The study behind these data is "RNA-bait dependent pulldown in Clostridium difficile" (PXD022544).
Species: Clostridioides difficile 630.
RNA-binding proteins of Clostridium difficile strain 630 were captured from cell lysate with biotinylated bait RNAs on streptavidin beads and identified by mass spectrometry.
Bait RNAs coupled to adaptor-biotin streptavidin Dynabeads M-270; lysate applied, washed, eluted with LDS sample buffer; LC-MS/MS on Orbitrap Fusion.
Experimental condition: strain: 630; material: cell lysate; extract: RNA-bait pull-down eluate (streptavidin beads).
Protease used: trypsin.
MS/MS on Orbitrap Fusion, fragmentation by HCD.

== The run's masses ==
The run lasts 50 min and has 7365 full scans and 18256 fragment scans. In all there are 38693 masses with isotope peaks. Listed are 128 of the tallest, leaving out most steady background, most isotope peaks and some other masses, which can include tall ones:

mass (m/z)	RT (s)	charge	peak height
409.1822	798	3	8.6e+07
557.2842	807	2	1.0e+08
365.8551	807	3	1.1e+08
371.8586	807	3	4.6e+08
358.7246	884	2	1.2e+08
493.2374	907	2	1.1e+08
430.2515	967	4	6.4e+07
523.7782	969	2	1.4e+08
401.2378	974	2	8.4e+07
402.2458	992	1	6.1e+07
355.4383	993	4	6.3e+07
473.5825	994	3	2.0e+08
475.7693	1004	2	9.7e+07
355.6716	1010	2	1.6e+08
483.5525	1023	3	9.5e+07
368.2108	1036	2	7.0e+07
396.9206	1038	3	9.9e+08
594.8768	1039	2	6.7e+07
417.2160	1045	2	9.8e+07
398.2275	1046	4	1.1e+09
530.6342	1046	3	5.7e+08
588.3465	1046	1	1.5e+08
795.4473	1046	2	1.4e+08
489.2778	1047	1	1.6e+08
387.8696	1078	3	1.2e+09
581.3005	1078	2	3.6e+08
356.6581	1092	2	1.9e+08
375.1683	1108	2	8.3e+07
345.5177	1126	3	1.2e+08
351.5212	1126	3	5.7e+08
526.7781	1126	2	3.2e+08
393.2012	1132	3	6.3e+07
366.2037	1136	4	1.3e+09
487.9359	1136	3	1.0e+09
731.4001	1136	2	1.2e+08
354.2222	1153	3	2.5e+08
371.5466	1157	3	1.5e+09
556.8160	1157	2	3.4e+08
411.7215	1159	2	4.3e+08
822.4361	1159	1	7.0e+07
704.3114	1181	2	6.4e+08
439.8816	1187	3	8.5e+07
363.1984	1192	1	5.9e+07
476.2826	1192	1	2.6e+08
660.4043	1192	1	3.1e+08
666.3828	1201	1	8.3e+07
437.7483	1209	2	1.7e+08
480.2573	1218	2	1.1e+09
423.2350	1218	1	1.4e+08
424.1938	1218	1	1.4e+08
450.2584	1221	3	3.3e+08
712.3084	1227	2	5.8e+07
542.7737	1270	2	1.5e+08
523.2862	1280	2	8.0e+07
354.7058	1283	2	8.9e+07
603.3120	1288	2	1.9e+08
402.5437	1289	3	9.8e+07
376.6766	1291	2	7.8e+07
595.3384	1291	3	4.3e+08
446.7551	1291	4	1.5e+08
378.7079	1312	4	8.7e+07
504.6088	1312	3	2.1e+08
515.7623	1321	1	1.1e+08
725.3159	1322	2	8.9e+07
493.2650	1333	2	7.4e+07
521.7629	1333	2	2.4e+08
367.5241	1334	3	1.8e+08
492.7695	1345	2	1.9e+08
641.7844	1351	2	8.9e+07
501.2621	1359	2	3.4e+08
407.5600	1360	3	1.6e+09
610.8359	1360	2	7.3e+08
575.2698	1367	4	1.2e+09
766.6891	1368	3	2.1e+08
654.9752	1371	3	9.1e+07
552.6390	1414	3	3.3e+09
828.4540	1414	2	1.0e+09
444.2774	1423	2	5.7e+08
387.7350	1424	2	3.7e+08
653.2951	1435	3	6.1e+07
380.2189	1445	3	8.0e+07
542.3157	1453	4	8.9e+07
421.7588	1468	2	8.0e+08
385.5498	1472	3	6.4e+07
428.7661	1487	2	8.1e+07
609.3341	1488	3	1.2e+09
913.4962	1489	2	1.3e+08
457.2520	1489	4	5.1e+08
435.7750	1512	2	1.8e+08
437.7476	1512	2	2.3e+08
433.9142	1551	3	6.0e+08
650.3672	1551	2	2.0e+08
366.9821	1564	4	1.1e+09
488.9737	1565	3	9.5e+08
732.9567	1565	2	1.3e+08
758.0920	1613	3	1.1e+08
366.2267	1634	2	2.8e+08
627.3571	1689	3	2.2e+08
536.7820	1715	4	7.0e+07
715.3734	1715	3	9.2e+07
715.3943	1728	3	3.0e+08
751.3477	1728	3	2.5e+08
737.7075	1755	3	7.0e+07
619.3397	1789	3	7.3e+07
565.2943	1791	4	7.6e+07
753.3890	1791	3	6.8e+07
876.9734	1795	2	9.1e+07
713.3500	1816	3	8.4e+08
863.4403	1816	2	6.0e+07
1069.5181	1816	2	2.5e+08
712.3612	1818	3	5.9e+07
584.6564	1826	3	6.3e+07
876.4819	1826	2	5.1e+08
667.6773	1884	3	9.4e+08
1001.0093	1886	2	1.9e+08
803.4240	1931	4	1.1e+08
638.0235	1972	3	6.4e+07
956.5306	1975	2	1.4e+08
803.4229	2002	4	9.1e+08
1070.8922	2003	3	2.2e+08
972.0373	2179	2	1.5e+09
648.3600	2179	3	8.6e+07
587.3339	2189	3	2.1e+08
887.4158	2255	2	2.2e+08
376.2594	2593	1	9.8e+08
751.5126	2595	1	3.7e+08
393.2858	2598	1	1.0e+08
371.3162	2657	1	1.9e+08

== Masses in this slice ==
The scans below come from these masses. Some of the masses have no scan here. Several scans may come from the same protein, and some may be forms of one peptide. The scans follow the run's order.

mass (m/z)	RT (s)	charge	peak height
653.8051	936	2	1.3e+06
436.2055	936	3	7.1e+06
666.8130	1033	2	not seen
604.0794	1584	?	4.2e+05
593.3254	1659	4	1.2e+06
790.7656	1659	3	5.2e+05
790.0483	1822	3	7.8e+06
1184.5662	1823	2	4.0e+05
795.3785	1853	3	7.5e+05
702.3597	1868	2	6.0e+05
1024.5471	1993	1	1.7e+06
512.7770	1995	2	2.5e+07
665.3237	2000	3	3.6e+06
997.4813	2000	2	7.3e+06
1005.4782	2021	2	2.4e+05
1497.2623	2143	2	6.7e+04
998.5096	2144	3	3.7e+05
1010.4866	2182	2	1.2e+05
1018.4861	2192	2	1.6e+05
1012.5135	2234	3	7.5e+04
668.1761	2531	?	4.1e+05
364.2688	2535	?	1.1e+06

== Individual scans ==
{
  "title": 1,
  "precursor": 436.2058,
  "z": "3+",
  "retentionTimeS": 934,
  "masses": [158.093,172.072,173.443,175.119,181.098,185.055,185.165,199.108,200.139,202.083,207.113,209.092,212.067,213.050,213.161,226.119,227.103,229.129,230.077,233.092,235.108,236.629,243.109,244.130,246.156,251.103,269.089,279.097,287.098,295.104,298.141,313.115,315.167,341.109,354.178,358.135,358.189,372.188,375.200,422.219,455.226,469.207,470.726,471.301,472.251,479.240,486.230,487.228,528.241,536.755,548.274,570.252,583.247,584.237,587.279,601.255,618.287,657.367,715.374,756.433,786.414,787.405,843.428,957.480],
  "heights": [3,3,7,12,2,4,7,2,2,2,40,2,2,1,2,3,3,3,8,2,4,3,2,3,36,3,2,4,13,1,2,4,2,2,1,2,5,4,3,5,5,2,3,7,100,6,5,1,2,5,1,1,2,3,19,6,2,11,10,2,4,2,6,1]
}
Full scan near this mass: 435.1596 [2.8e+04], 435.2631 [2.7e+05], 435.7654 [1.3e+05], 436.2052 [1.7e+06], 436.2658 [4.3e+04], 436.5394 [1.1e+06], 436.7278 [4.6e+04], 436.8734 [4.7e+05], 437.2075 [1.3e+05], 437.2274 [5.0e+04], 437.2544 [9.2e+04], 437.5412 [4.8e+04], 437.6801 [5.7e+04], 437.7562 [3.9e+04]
Ion assignments:
175.12	y1 +R
246.16	y2 +A
375.20	y3 +E
472.25	y4 +P
236.63	y4++
587.28	y5 +D
715.37	y6 +K
358.19	y6++
786.41	y7 +A
843.43	y8 +G
422.22	y8++
957.48	y9 +N
479.24	y9++
536.76	y10++ +D
618.29	y11++ +Y
235.11	b2 +AY
158.09	y1-NH3
229.13	y2-NH3
455.23	y4-NH3
570.25	y5-NH3
470.73	y9-NH3++
528.24	y10-NH3++
207.11	a2
172.07	internal-NG
199.11	internal-PE-CO
200.14	internal-AK
202.08	internal-DN-CO
209.09	internal-PE-H2O
227.10	internal-PE
230.08	internal-DN
243.11	internal-NGA
244.13	internal-KD
251.10	internal-YD-CO
279.10	internal-YD
287.10	internal-DNG
298.14	internal-PEA
315.17	internal-AKD
358.14	internal-DNGA
372.19	internal-GAKD
Proposed peptide: AYDNGAKDPEAR (99%)
Source protein: Aldehyde-alcohol dehydrogenase (adhE_1, A0AB74Q8D4)

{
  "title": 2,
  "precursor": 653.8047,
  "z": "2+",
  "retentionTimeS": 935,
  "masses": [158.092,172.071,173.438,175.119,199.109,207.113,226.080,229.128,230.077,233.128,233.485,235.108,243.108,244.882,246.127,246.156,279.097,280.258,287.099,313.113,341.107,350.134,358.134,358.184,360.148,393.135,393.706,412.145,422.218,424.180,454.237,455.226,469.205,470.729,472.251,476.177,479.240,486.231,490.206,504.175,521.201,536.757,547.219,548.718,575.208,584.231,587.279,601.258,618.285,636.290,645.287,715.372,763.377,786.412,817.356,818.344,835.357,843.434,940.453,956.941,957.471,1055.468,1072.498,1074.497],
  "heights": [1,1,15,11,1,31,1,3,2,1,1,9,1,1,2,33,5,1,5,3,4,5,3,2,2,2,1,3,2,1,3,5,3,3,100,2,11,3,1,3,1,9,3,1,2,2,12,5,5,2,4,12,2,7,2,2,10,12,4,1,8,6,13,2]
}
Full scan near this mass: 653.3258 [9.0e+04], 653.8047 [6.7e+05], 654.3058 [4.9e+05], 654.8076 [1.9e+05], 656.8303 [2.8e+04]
Same neutral mass as scan 1, at another charge and at about the same time. Shared peaks include scan 1's y6++, y7, y8, y8++, y9, y9++, y10++ and y11++.
Ion assignments:
175.12	y1 +R
246.16	y2 +A
472.25	y4 +PE
587.28	y5 +D
715.37	y6 +K
358.18	y6++
786.41	y7 +A
393.71	y7++
843.43	y8 +G
422.22	y8++
957.47	y9 +N
479.24	y9++
1072.50	y10 +D
536.76	y10++
618.29	y11++ +Y
235.11	b2 +AY
350.13	b3 +D
521.20	b5 +NG
835.36	b8 +AKD
158.09	y1-NH3
229.13	y2-NH3
454.24	y4-H2O
455.23	y4-NH3
940.45	y9-NH3
470.73	y9-NH3++
1055.47	y10-NH3
504.18	b5-NH3
575.21	b6-NH3
817.36	b8-H2O
207.11	a2
645.29	precursor-NH3++
172.07	internal-NG
230.08	internal-DN
243.11	internal-NGA
279.10	internal-YD
287.10	internal-DNG
358.13	internal-DNGA
Proposed peptide: AYDNGAKDPEAR (99%)
Source protein: Aldehyde-alcohol dehydrogenase (adhE_1, A0AB74Q8D4)

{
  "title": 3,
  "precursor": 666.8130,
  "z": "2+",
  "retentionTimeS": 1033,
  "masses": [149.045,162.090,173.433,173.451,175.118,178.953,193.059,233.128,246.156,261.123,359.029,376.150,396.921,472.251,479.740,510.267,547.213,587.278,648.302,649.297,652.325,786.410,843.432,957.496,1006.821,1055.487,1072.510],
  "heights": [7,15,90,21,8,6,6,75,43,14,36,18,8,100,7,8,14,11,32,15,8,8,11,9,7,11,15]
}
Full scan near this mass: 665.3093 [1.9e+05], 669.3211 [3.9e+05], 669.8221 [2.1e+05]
Against scan 1, this peptide measures about 26.02 Da heavier. Shared peaks include that scan's y1, y2, y4, y5, y7 and y8. Shifted by that mass: that scan's b2 to 261.12.
Ion assignments:
175.12	y1 +R
246.16	y2 +A
472.25	y4 +PE
587.28	y5 +D
786.41	y7 +AK
843.43	y8 +G
1072.51	y10 +DN
261.12	b2 +[Delta:H(2)C(2)]-AY
376.15	b3 +D
547.21	b5 +NG
233.13	a2
Proposed peptide: [Delta:H(2)C(2)]-AYDNGAKDPEAR (85%)
Source protein: Aldehyde-alcohol dehydrogenase (adhE_1, A0AB74Q8D4)

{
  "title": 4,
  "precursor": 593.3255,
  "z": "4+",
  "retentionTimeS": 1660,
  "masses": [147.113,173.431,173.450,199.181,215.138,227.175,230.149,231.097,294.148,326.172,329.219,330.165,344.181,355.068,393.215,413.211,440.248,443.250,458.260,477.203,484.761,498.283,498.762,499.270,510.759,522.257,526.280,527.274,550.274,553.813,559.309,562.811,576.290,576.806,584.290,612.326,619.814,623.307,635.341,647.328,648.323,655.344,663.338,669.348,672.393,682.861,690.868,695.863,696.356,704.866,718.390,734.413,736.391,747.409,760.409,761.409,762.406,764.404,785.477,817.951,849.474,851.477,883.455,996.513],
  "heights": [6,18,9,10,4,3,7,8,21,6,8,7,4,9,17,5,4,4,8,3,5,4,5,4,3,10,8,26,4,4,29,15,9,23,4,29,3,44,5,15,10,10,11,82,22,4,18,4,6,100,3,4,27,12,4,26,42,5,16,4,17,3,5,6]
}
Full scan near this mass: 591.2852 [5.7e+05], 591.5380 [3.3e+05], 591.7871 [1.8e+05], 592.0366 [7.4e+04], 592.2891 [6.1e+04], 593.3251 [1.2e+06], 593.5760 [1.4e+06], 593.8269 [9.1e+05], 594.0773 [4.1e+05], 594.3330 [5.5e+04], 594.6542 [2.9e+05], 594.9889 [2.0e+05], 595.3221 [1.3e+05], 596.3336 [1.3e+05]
Ion assignments:
147.11	y1 +K
294.15	y2 +M[Oxidation]
393.22	y3 +V
522.26	y4 +E
623.31	y5 +T
736.39	y6 +I
849.47	y7 +L
526.28	b5
663.34	b6 +H
762.41	b7 +V
996.51	b9 +PH
498.76	b9++
527.27	b10++ +G
576.81	b11++ +V
612.33	b12++ +A
669.35	b13++ +N
704.87	b14++ +A
761.41	b15++ +L
817.95	b16++ +L
230.15	y2-CH4SO
329.22	y3-CH4SO
458.26	y4-CH4SO
559.31	y5-CH4SO
672.39	y6-CH4SO
785.48	y7-CH4SO
747.41	y14-H2O++
695.86	b14-H2O++
696.36	b14-NH3++
498.28	a5
635.34	a6
734.41	a7
199.18	internal-LL-CO
215.14	internal-IT
227.18	internal-LL
231.10	internal-TE
326.17	internal-ITE-H2O
330.17	internal-TEV
344.18	internal-ITE
443.25	internal-ITEV
477.20	internal-TEVM[Oxidation]
576.29	internal-PHGVAN
Proposed peptide: LGAFHHVPHGVANALLITEVM[Oxidation]K (99%)
Source protein: Aldehyde-alcohol dehydrogenase (adhE_1, A0AB74Q8D4)

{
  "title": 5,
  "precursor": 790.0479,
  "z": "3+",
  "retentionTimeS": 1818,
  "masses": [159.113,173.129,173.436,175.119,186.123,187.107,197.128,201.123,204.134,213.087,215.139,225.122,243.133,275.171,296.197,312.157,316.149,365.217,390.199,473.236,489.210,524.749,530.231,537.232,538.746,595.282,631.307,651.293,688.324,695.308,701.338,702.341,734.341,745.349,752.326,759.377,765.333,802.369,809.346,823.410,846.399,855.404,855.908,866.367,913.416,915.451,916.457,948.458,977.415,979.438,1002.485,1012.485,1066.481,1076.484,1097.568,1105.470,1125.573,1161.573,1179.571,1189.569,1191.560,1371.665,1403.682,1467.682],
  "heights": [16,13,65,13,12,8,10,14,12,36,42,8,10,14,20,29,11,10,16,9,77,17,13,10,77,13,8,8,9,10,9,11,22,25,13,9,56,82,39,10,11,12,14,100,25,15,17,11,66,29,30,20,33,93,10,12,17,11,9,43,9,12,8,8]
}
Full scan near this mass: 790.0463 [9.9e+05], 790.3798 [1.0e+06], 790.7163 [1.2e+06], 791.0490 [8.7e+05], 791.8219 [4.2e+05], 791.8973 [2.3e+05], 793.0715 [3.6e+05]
Ion assignments:
204.13	y2 +GK
275.17	y3 +A
390.20	y4 +D
537.23	y5 +M[Oxidation]
695.31	y7 +SA
752.33	y8 +G
809.35	y9 +G
866.37	y10 +G
1066.48	y12 +SI
1179.57	y13 +I
651.29	b5
765.33	b6 +N
977.42	b8 +PD
489.21	b8++
1076.48	b9 +V
538.75	b9++
1189.57	b10 +I
595.28	b10++
916.46	b18++
186.12	y2-H2O
187.11	y2-NH3
473.24	y5-CH4SO
631.31	y7-CH4SO
688.32	y8-CH4SO
745.35	y9-CH4SO
802.37	y10-CH4SO
915.45	y11-CH4SO
1002.49	y12-CH4SO
701.34	b6-CH4SO
913.42	b8-CH4SO
1012.49	b9-CH4SO
530.23	b9-NH3++
1125.57	b10-CH4SO
1371.67	b12-H2O
1161.57	a10
173.13	internal-IS-CO
201.12	internal-IS
213.09	internal-PD
312.16	internal-PDV
Proposed peptide: AM[Oxidation]REFNPDVIISIGGGSAM[Oxidation]DAGK (99%)
Source protein: Aldehyde-alcohol dehydrogenase (adhE_1, A0AB74Q8D4)

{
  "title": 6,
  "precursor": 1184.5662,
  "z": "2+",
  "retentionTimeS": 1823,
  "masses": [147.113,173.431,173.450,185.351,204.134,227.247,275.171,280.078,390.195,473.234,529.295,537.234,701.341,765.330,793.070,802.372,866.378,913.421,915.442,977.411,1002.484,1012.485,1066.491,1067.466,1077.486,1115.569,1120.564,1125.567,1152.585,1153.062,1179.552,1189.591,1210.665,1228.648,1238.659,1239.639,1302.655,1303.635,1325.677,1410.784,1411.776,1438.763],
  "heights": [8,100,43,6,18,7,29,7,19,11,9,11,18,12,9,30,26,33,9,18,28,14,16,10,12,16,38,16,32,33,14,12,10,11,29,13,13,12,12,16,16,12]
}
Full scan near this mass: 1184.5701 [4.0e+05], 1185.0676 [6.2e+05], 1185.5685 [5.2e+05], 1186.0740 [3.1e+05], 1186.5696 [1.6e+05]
The same neutral mass as scan 5, at another charge and at about the same time. Shared peaks include scan 5's b8, y2, y3, y4, y5, y10, y12 and y13.
Ion assignments:
147.11	y1 +K
204.13	y2 +G
275.17	y3 +A
390.20	y4 +D
537.23	y5 +M[Oxidation]
866.38	y10
1066.49	y12 +SI
1179.55	y13 +I
765.33	b6
977.41	b8 +PD
1302.66	b11 +VII
473.23	y5-CH4SO
802.37	y10-CH4SO
1002.48	y12-CH4SO
1115.57	y13-CH4SO
1228.65	y14-CH4SO
701.34	b6-CH4SO
913.42	b8-CH4SO
1012.49	b9-CH4SO
1125.57	b10-CH4SO
1238.66	b11-CH4SO
1325.68	b12-CH4SO
1438.76	b13-CH4SO
Proposed peptide: AM[Oxidation]REFNPDVIISIGGGSAM[Oxidation]DAGK (90%)
Source protein: Aldehyde-alcohol dehydrogenase (adhE_1, A0AB74Q8D4)

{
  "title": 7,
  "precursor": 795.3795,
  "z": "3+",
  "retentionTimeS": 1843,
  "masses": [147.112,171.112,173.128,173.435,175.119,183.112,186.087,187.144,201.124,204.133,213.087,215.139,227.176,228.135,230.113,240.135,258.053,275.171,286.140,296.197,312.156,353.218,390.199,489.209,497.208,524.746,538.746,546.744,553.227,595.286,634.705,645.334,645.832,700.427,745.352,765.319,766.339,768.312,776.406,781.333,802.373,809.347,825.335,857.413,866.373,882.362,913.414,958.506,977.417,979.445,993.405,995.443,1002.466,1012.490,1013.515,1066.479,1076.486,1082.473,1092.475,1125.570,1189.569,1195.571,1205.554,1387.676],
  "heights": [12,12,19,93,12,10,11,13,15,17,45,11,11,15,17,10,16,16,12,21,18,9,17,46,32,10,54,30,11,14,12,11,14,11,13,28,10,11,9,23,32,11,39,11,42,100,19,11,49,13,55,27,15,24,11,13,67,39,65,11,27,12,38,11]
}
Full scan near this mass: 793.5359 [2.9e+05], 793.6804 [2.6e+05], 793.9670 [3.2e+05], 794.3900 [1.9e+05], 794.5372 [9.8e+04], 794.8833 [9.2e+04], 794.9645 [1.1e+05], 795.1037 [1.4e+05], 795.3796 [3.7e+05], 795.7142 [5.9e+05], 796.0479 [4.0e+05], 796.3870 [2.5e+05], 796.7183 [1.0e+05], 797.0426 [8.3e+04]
Against scan 5, the neutral mass is about 15.99 Da heavier. Recurring here: that scan's b8++, b9, b9++, b10, b10++, y2, y3 and y4. Moved by the same mass: scan 5's y5 to 553.23, y8 to 768.31, y9 to 825.34, y10 to 882.36, y12 to 1082.47.
Ion assignments:
147.11	y1 +K
204.13	y2 +G
275.17	y3 +A
390.20	y4 +D
553.23	y5 +M[Dioxidation]
768.31	y8 +GSA
825.34	y9 +G
882.36	y10 +G
995.44	y11 +I
1082.47	y12 +S
1195.57	y13 +I
977.42	b8
489.21	b8++
1076.49	b9 +V
538.75	b9++
1189.57	b10 +I
595.29	b10++
645.83	y14-H2O++
913.41	b8-CH4SO
1125.57	b10-CH4SO
228.14	internal-IGG
312.16	internal-PDV
Proposed peptide: AM[Oxidation]REFNPDVIISIGGGSAM[Dioxidation]DAGK (90%)
Source protein: Aldehyde-alcohol dehydrogenase (adhE_1, A0AB74Q8D4)

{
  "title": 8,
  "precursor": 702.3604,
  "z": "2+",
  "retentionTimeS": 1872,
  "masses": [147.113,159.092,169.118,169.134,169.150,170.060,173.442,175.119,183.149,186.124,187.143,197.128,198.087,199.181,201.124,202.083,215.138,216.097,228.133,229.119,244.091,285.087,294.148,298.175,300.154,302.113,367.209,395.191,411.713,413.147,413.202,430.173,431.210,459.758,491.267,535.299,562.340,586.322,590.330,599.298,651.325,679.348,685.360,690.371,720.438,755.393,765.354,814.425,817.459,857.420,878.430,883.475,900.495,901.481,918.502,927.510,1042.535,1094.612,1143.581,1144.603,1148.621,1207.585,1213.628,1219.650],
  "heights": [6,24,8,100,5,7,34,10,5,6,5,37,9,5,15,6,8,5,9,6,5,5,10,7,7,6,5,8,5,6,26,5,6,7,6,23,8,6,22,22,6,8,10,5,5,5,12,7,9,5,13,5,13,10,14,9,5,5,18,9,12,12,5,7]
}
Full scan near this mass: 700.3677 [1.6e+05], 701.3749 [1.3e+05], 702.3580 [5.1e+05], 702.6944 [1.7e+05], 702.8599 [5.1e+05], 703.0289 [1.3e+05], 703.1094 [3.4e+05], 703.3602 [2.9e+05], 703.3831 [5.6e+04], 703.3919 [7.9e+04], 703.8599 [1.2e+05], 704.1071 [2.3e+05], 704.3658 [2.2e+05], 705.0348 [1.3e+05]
Ion assignments:
147.11	y1 +K
878.43	y7
1207.59	y10 +TDL
197.13	b2 +[Delta:H(2)C(2)]-AV
298.18	b3 +T
413.20	b4 +D
586.32	y5-CH4SO
814.43	y7-CH4SO
927.51	y8-CH4SO
1042.54	y9-CH4SO
1143.58	y10-CH4SO
395.19	b4-H2O
169.13	a2
Proposed peptide: [Delta:H(2)C(2)]-AVTDLLDEM[Oxidation]NIK (85%)
Source protein: Aldehyde-alcohol dehydrogenase (adhE_1, A0AB74Q8D4)

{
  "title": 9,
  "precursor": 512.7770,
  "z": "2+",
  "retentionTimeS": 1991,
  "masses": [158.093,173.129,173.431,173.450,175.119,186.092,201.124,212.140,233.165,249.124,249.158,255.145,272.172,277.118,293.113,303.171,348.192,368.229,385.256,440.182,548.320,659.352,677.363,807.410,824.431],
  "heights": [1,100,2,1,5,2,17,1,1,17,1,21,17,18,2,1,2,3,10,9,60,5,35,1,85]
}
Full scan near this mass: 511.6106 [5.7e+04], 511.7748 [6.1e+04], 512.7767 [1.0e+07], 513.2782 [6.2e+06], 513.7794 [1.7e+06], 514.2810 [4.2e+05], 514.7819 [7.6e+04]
Ion assignments:
175.12	y1 +R
272.17	y2 +P
385.26	y3 +L
548.32	y4 +Y
677.36	y5 +E
824.43	y6 +F
201.12	b2 +SI
348.19	b3 +F
158.09	y1-NH3
255.15	y2-NH3
368.23	y3-NH3
659.35	y5-H2O
807.41	y6-NH3
173.13	a2
249.12	internal-FE-CO
277.12	internal-FE
293.11	internal-EY
440.18	internal-FEY
Proposed peptide: SIFEYLPR (99%)
Source protein: Aldehyde-alcohol dehydrogenase (adhE_1, A0AB74Q8D4)

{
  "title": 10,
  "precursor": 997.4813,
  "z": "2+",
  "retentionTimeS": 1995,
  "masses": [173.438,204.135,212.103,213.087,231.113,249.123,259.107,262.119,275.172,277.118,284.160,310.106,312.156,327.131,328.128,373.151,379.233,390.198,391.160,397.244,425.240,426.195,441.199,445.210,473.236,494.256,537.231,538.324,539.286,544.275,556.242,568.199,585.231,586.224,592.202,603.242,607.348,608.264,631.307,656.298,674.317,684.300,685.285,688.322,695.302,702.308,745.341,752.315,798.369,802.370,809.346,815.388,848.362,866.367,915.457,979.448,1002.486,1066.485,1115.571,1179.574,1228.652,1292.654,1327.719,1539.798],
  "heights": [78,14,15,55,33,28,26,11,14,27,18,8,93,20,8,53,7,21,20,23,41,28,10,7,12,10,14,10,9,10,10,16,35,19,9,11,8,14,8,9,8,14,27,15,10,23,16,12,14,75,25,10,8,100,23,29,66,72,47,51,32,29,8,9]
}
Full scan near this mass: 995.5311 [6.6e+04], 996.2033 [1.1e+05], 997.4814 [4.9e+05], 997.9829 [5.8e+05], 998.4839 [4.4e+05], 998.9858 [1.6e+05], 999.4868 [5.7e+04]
Against scan 6, this peptide measures about 374.17 Da lighter. The peaks in common include scan 6's y2, y3, y4, y5, y10, y12 and y13. Moved by the same mass: scan 6's b6 to 391.16 (b3 here), b8 to 603.24 (b5 here).
Ion assignments:
204.14	y2 +GK
275.17	y3 +A
390.20	y4 +D
537.23	y5 +M[Oxidation]
608.26	y6 +A
695.30	y7 +S
752.32	y8 +G
809.35	y9 +G
866.37	y10 +G
979.45	y11 +I
1066.49	y12 +S
1179.57	y13 +I
1292.65	y14 +I
277.12	b2 +EF
391.16	b3 +N
603.24	b5 +PD
702.31	b6 +V
815.39	b7 +I
473.24	y5-CH4SO
544.28	y6-CH4SO
631.31	y7-CH4SO
688.32	y8-CH4SO
802.37	y10-CH4SO
848.36	y10-H2O
915.46	y11-CH4SO
1002.49	y12-CH4SO
1115.57	y13-CH4SO
1228.65	y14-CH4SO
1327.72	y15-CH4SO
1539.80	y17-CH4SO
259.11	b2-H2O
373.15	b3-H2O
585.23	b5-H2O
684.30	b6-H2O
685.29	b6-NH3
798.37	b7-NH3
249.12	a2
674.32	a6
212.10	internal-NP
213.09	internal-PD
262.12	internal-FN
312.16	internal-PDV
327.13	internal-NPD
425.24	internal-PDVI
426.20	internal-NPDV
538.32	internal-PDVII
Proposed peptide: EFNPDVIISIGGGSAM[Oxidation]DAGK (99%)
Source protein: Aldehyde-alcohol dehydrogenase (adhE_1, A0AB74Q8D4)

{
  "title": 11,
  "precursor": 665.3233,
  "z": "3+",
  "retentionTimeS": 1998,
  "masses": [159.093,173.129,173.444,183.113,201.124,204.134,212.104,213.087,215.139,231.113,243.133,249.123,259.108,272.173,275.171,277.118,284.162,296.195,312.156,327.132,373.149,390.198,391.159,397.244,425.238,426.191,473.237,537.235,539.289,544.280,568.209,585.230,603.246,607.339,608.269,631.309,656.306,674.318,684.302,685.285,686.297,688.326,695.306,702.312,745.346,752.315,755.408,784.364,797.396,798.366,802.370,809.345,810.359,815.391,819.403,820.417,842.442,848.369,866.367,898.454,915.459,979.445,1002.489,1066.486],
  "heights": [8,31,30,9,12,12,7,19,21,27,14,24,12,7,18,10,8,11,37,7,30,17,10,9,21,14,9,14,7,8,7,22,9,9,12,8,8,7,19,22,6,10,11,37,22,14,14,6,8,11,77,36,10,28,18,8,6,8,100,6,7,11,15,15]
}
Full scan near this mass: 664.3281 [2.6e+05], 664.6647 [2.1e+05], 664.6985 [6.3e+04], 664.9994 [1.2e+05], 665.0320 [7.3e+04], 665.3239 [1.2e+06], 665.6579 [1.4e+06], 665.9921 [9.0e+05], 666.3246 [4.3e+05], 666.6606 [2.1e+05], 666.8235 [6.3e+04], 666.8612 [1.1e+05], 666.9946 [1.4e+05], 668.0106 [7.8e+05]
Same neutral mass as scan 10, at another charge and at about the same time. Recurring here: that scan's y5, y6, y7, y8, y9, y10, y11 and y12.
Ion assignments:
204.13	y2 +GK
275.17	y3 +A
390.20	y4 +D
537.24	y5 +M[Oxidation]
608.27	y6 +A
695.31	y7 +S
752.32	y8 +G
809.35	y9 +G
866.37	y10 +G
979.45	y11 +I
1066.49	y12 +S
277.12	b2 +EF
391.16	b3 +N
603.25	b5 +PD
702.31	b6 +V
815.39	b7 +I
473.24	y5-CH4SO
631.31	y7-CH4SO
688.33	y8-CH4SO
745.35	y9-CH4SO
802.37	y10-CH4SO
848.37	y10-H2O
1002.49	y12-CH4SO
259.11	b2-H2O
373.15	b3-H2O
585.23	b5-H2O
684.30	b6-H2O
685.29	b6-NH3
797.40	b7-H2O
798.37	b7-NH3
249.12	a2
674.32	a6
173.13	internal-IS-CO
183.11	internal-IS-H2O
201.12	internal-IS
212.10	internal-NP
213.09	internal-PD
312.16	internal-PDV
327.13	internal-NPD
425.24	internal-PDVI
Proposed peptide: EFNPDVIISIGGGSAM[Oxidation]DAGK (99%)
Source protein: Aldehyde-alcohol dehydrogenase (adhE_1, A0AB74Q8D4)

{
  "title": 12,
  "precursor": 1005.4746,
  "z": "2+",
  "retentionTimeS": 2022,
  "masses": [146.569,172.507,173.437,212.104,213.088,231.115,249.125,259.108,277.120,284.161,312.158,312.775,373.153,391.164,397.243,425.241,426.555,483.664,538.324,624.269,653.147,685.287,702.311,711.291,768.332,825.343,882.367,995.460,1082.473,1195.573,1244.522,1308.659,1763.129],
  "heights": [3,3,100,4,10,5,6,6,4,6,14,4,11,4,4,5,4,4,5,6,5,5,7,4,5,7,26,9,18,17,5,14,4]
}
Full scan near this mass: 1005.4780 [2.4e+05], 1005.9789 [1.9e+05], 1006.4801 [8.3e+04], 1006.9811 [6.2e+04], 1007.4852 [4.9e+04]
Compared with scan 11, this peptide measures about 15.99 Da heavier. Recurring here: scan 11's b2, b3 and b6. Shifted by that mass: scan 11's y6 to 624.27, y7 to 711.29, y9 to 825.34, y10 to 882.37, y12 to 1082.47.
Ion assignments:
624.27	y6
711.29	y7 +S
768.33	y8 +G
825.34	y9 +G
882.37	y10 +G
995.46	y11 +I
1082.47	y12 +S
1195.57	y13 +I
1308.66	y14 +I
277.12	b2 +EF
391.16	b3 +N
702.31	b6 +PDV
259.11	b2-H2O
373.15	b3-H2O
685.29	b6-NH3
249.13	a2
212.10	internal-NP
213.09	internal-PD
312.16	internal-PDV
425.24	internal-PDVI
538.32	internal-PDVII
Proposed peptide: EFNPDVIISIGGGSAM[Dioxidation]DAGK (85%)
Source protein: Aldehyde-alcohol dehydrogenase (adhE_1, A0AB74Q8D4)

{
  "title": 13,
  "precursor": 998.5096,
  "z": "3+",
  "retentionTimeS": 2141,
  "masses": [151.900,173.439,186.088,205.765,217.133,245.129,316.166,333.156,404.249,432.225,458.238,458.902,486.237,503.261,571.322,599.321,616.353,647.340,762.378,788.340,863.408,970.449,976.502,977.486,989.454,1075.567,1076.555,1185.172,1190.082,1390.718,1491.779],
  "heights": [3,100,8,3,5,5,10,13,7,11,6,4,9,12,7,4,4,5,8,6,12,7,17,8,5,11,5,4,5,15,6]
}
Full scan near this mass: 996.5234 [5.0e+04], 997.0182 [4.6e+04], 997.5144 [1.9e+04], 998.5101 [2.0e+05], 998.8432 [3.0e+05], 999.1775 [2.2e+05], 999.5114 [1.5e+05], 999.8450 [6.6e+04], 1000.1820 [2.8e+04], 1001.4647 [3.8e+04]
Ion assignments:
404.25	y4
647.34	y6 +QD
762.38	y7 +D
863.41	y8 +T
976.50	y9 +I
1075.57	y10 +V
1390.72	y13 +PFA
1491.78	y14 +T
186.09	b2 +AN
333.16	b3 +F
432.23	b4 +V
503.26	b5 +A
616.35	b6 +I
486.24	b5-NH3
599.32	b6-NH3
217.13	internal-PF-CO
245.13	internal-PF
316.17	internal-PFA
Proposed peptide: ANFVAIPTSAGTGSEVTPFAVITDQDTGVK (90%)
Source protein: Aldehyde-alcohol dehydrogenase (adhE_1, A0AB74Q8D4)

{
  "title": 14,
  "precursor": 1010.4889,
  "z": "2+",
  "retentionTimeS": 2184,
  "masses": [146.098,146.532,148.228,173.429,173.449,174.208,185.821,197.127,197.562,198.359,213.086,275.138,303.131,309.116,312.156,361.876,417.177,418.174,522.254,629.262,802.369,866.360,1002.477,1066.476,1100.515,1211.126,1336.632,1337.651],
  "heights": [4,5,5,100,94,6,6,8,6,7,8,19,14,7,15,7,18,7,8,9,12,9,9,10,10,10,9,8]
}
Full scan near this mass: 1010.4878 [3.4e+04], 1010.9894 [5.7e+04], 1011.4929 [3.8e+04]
Ion assignments:
866.36	y10
1066.48	y12 +SI
303.13	b2 +[Delta:H(2)C(2)]-EF
417.18	b3 +N
629.26	b5 +PD
802.37	y10-CH4SO
1002.48	y12-CH4SO
275.14	a2
Proposed peptide: [Delta:H(2)C(2)]-EFNPDVIISIGGGSAM[Oxidation]DAGK (40%)
Source protein: Aldehyde-alcohol dehydrogenase (adhE_1, A0AB74Q8D4), if the peptide is right

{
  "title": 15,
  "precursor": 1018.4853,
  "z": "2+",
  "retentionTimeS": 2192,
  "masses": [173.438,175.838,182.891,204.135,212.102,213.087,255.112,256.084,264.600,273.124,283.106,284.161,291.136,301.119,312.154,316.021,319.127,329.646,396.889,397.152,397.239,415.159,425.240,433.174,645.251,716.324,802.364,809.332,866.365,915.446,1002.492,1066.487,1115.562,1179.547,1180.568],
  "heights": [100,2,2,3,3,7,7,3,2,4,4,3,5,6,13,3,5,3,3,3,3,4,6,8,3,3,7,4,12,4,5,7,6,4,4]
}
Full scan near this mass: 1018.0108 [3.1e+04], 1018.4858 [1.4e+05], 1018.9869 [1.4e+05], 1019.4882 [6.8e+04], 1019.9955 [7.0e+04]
Ion assignments:
204.14	y2 +GK
809.33	y9
866.37	y10 +G
1066.49	y12 +SI
1179.55	y13 +I
319.13	b2 +[Acetyl]-EF
433.17	b3 +N
645.25	b5 +PD
802.36	y10-CH4SO
915.45	y11-CH4SO
1115.56	y13-CH4SO
301.12	b2-H2O
415.16	b3-H2O
291.14	a2
312.15	internal-PDV
425.24	internal-PDVI
Proposed peptide: [Acetyl]-EFNPDVIISIGGGSAM[Oxidation]DAGK (40%)
Source protein: Aldehyde-alcohol dehydrogenase (adhE_1, A0AB74Q8D4), if the peptide is right

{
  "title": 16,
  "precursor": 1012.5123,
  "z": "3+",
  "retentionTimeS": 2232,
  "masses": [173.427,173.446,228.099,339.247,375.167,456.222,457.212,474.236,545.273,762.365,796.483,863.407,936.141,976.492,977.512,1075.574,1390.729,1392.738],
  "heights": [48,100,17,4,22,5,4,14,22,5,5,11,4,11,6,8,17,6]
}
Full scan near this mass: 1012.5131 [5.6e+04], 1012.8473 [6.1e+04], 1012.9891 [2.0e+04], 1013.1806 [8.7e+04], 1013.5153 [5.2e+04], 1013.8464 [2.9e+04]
Ion assignments:
762.37	y7
863.41	y8 +T
976.49	y9 +I
1075.57	y10 +V
1390.73	y13 +PFA
228.10	b2 +[Acetyl]-AN
375.17	b3 +F
474.24	b4 +V
545.27	b5 +A
456.22	b4-H2O
457.21	b4-NH3
Proposed peptide: [Acetyl]-ANFVAIPTSAGTGSEVTPFAVITDQDTGVK (40%)
Source protein: Aldehyde-alcohol dehydrogenase (adhE_1, A0AB74Q8D4), if the peptide is right

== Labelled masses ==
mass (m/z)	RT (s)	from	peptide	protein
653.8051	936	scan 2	AYDNGAKDPEAR	Aldehyde-alcohol dehydrogenase (A0AB74Q8D4)
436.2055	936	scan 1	AYDNGAKDPEAR	Aldehyde-alcohol dehydrogenase (A0AB74Q8D4)
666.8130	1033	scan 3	[Delta:H(2)C(2)]-AYDNGAKDPEAR	Aldehyde-alcohol dehydrogenase (A0AB74Q8D4)
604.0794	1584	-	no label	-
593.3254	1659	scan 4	LGAFHHVPHGVANALLITEVM[Oxidation]K	Aldehyde-alcohol dehydrogenase (A0AB74Q8D4)
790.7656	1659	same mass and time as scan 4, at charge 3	LGAFHHVPHGVANALLITEVM[Oxidation]K	Aldehyde-alcohol dehydrogenase (A0AB74Q8D4)
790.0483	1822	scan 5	AM[Oxidation]REFNPDVIISIGGGSAM[Oxidation]DAGK	Aldehyde-alcohol dehydrogenase (A0AB74Q8D4)
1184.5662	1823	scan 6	AM[Oxidation]REFNPDVIISIGGGSAM[Oxidation]DAGK	Aldehyde-alcohol dehydrogenase (A0AB74Q8D4)
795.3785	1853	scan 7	AM[Oxidation]REFNPDVIISIGGGSAM[Dioxidation]DAGK	Aldehyde-alcohol dehydrogenase (A0AB74Q8D4)
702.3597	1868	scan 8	[Delta:H(2)C(2)]-AVTDLLDEM[Oxidation]NIK	Aldehyde-alcohol dehydrogenase (A0AB74Q8D4)
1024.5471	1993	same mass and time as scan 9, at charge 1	SIFEYLPR	Aldehyde-alcohol dehydrogenase (A0AB74Q8D4)
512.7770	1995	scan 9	SIFEYLPR	Aldehyde-alcohol dehydrogenase (A0AB74Q8D4)
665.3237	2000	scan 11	EFNPDVIISIGGGSAM[Oxidation]DAGK	Aldehyde-alcohol dehydrogenase (A0AB74Q8D4)
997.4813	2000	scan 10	EFNPDVIISIGGGSAM[Oxidation]DAGK	Aldehyde-alcohol dehydrogenase (A0AB74Q8D4)
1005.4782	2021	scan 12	EFNPDVIISIGGGSAM[Dioxidation]DAGK	Aldehyde-alcohol dehydrogenase (A0AB74Q8D4)
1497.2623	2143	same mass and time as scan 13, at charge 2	ANFVAIPTSAGTGSEVTPFAVITDQDTGVK	Aldehyde-alcohol dehydrogenase (A0AB74Q8D4)
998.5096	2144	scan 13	ANFVAIPTSAGTGSEVTPFAVITDQDTGVK	Aldehyde-alcohol dehydrogenase (A0AB74Q8D4)
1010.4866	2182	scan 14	[Delta:H(2)C(2)]-EFNPDVIISIGGGSAM[Oxidation]DAGK (only a guess)	Aldehyde-alcohol dehydrogenase (A0AB74Q8D4), if the peptide is right
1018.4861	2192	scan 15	[Acetyl]-EFNPDVIISIGGGSAM[Oxidation]DAGK (only a guess)	Aldehyde-alcohol dehydrogenase (A0AB74Q8D4), if the peptide is right
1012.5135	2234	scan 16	[Acetyl]-ANFVAIPTSAGTGSEVTPFAVITDQDTGVK (only a guess)	Aldehyde-alcohol dehydrogenase (A0AB74Q8D4), if the peptide is right
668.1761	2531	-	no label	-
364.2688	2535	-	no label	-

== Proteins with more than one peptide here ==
- Scans 1, 2, 3, 4, 5, 6, 7, 8, 9, 10, 11, 12 and 13: 7 peptides of Aldehyde-alcohol dehydrogenase (adhE_1, A0AB74Q8D4). These scans cover residues 519-530, 552-574, 611-640, 702-721 and 750-771 of its 884 residues. Scans 14, 15 and 16 may belong here too.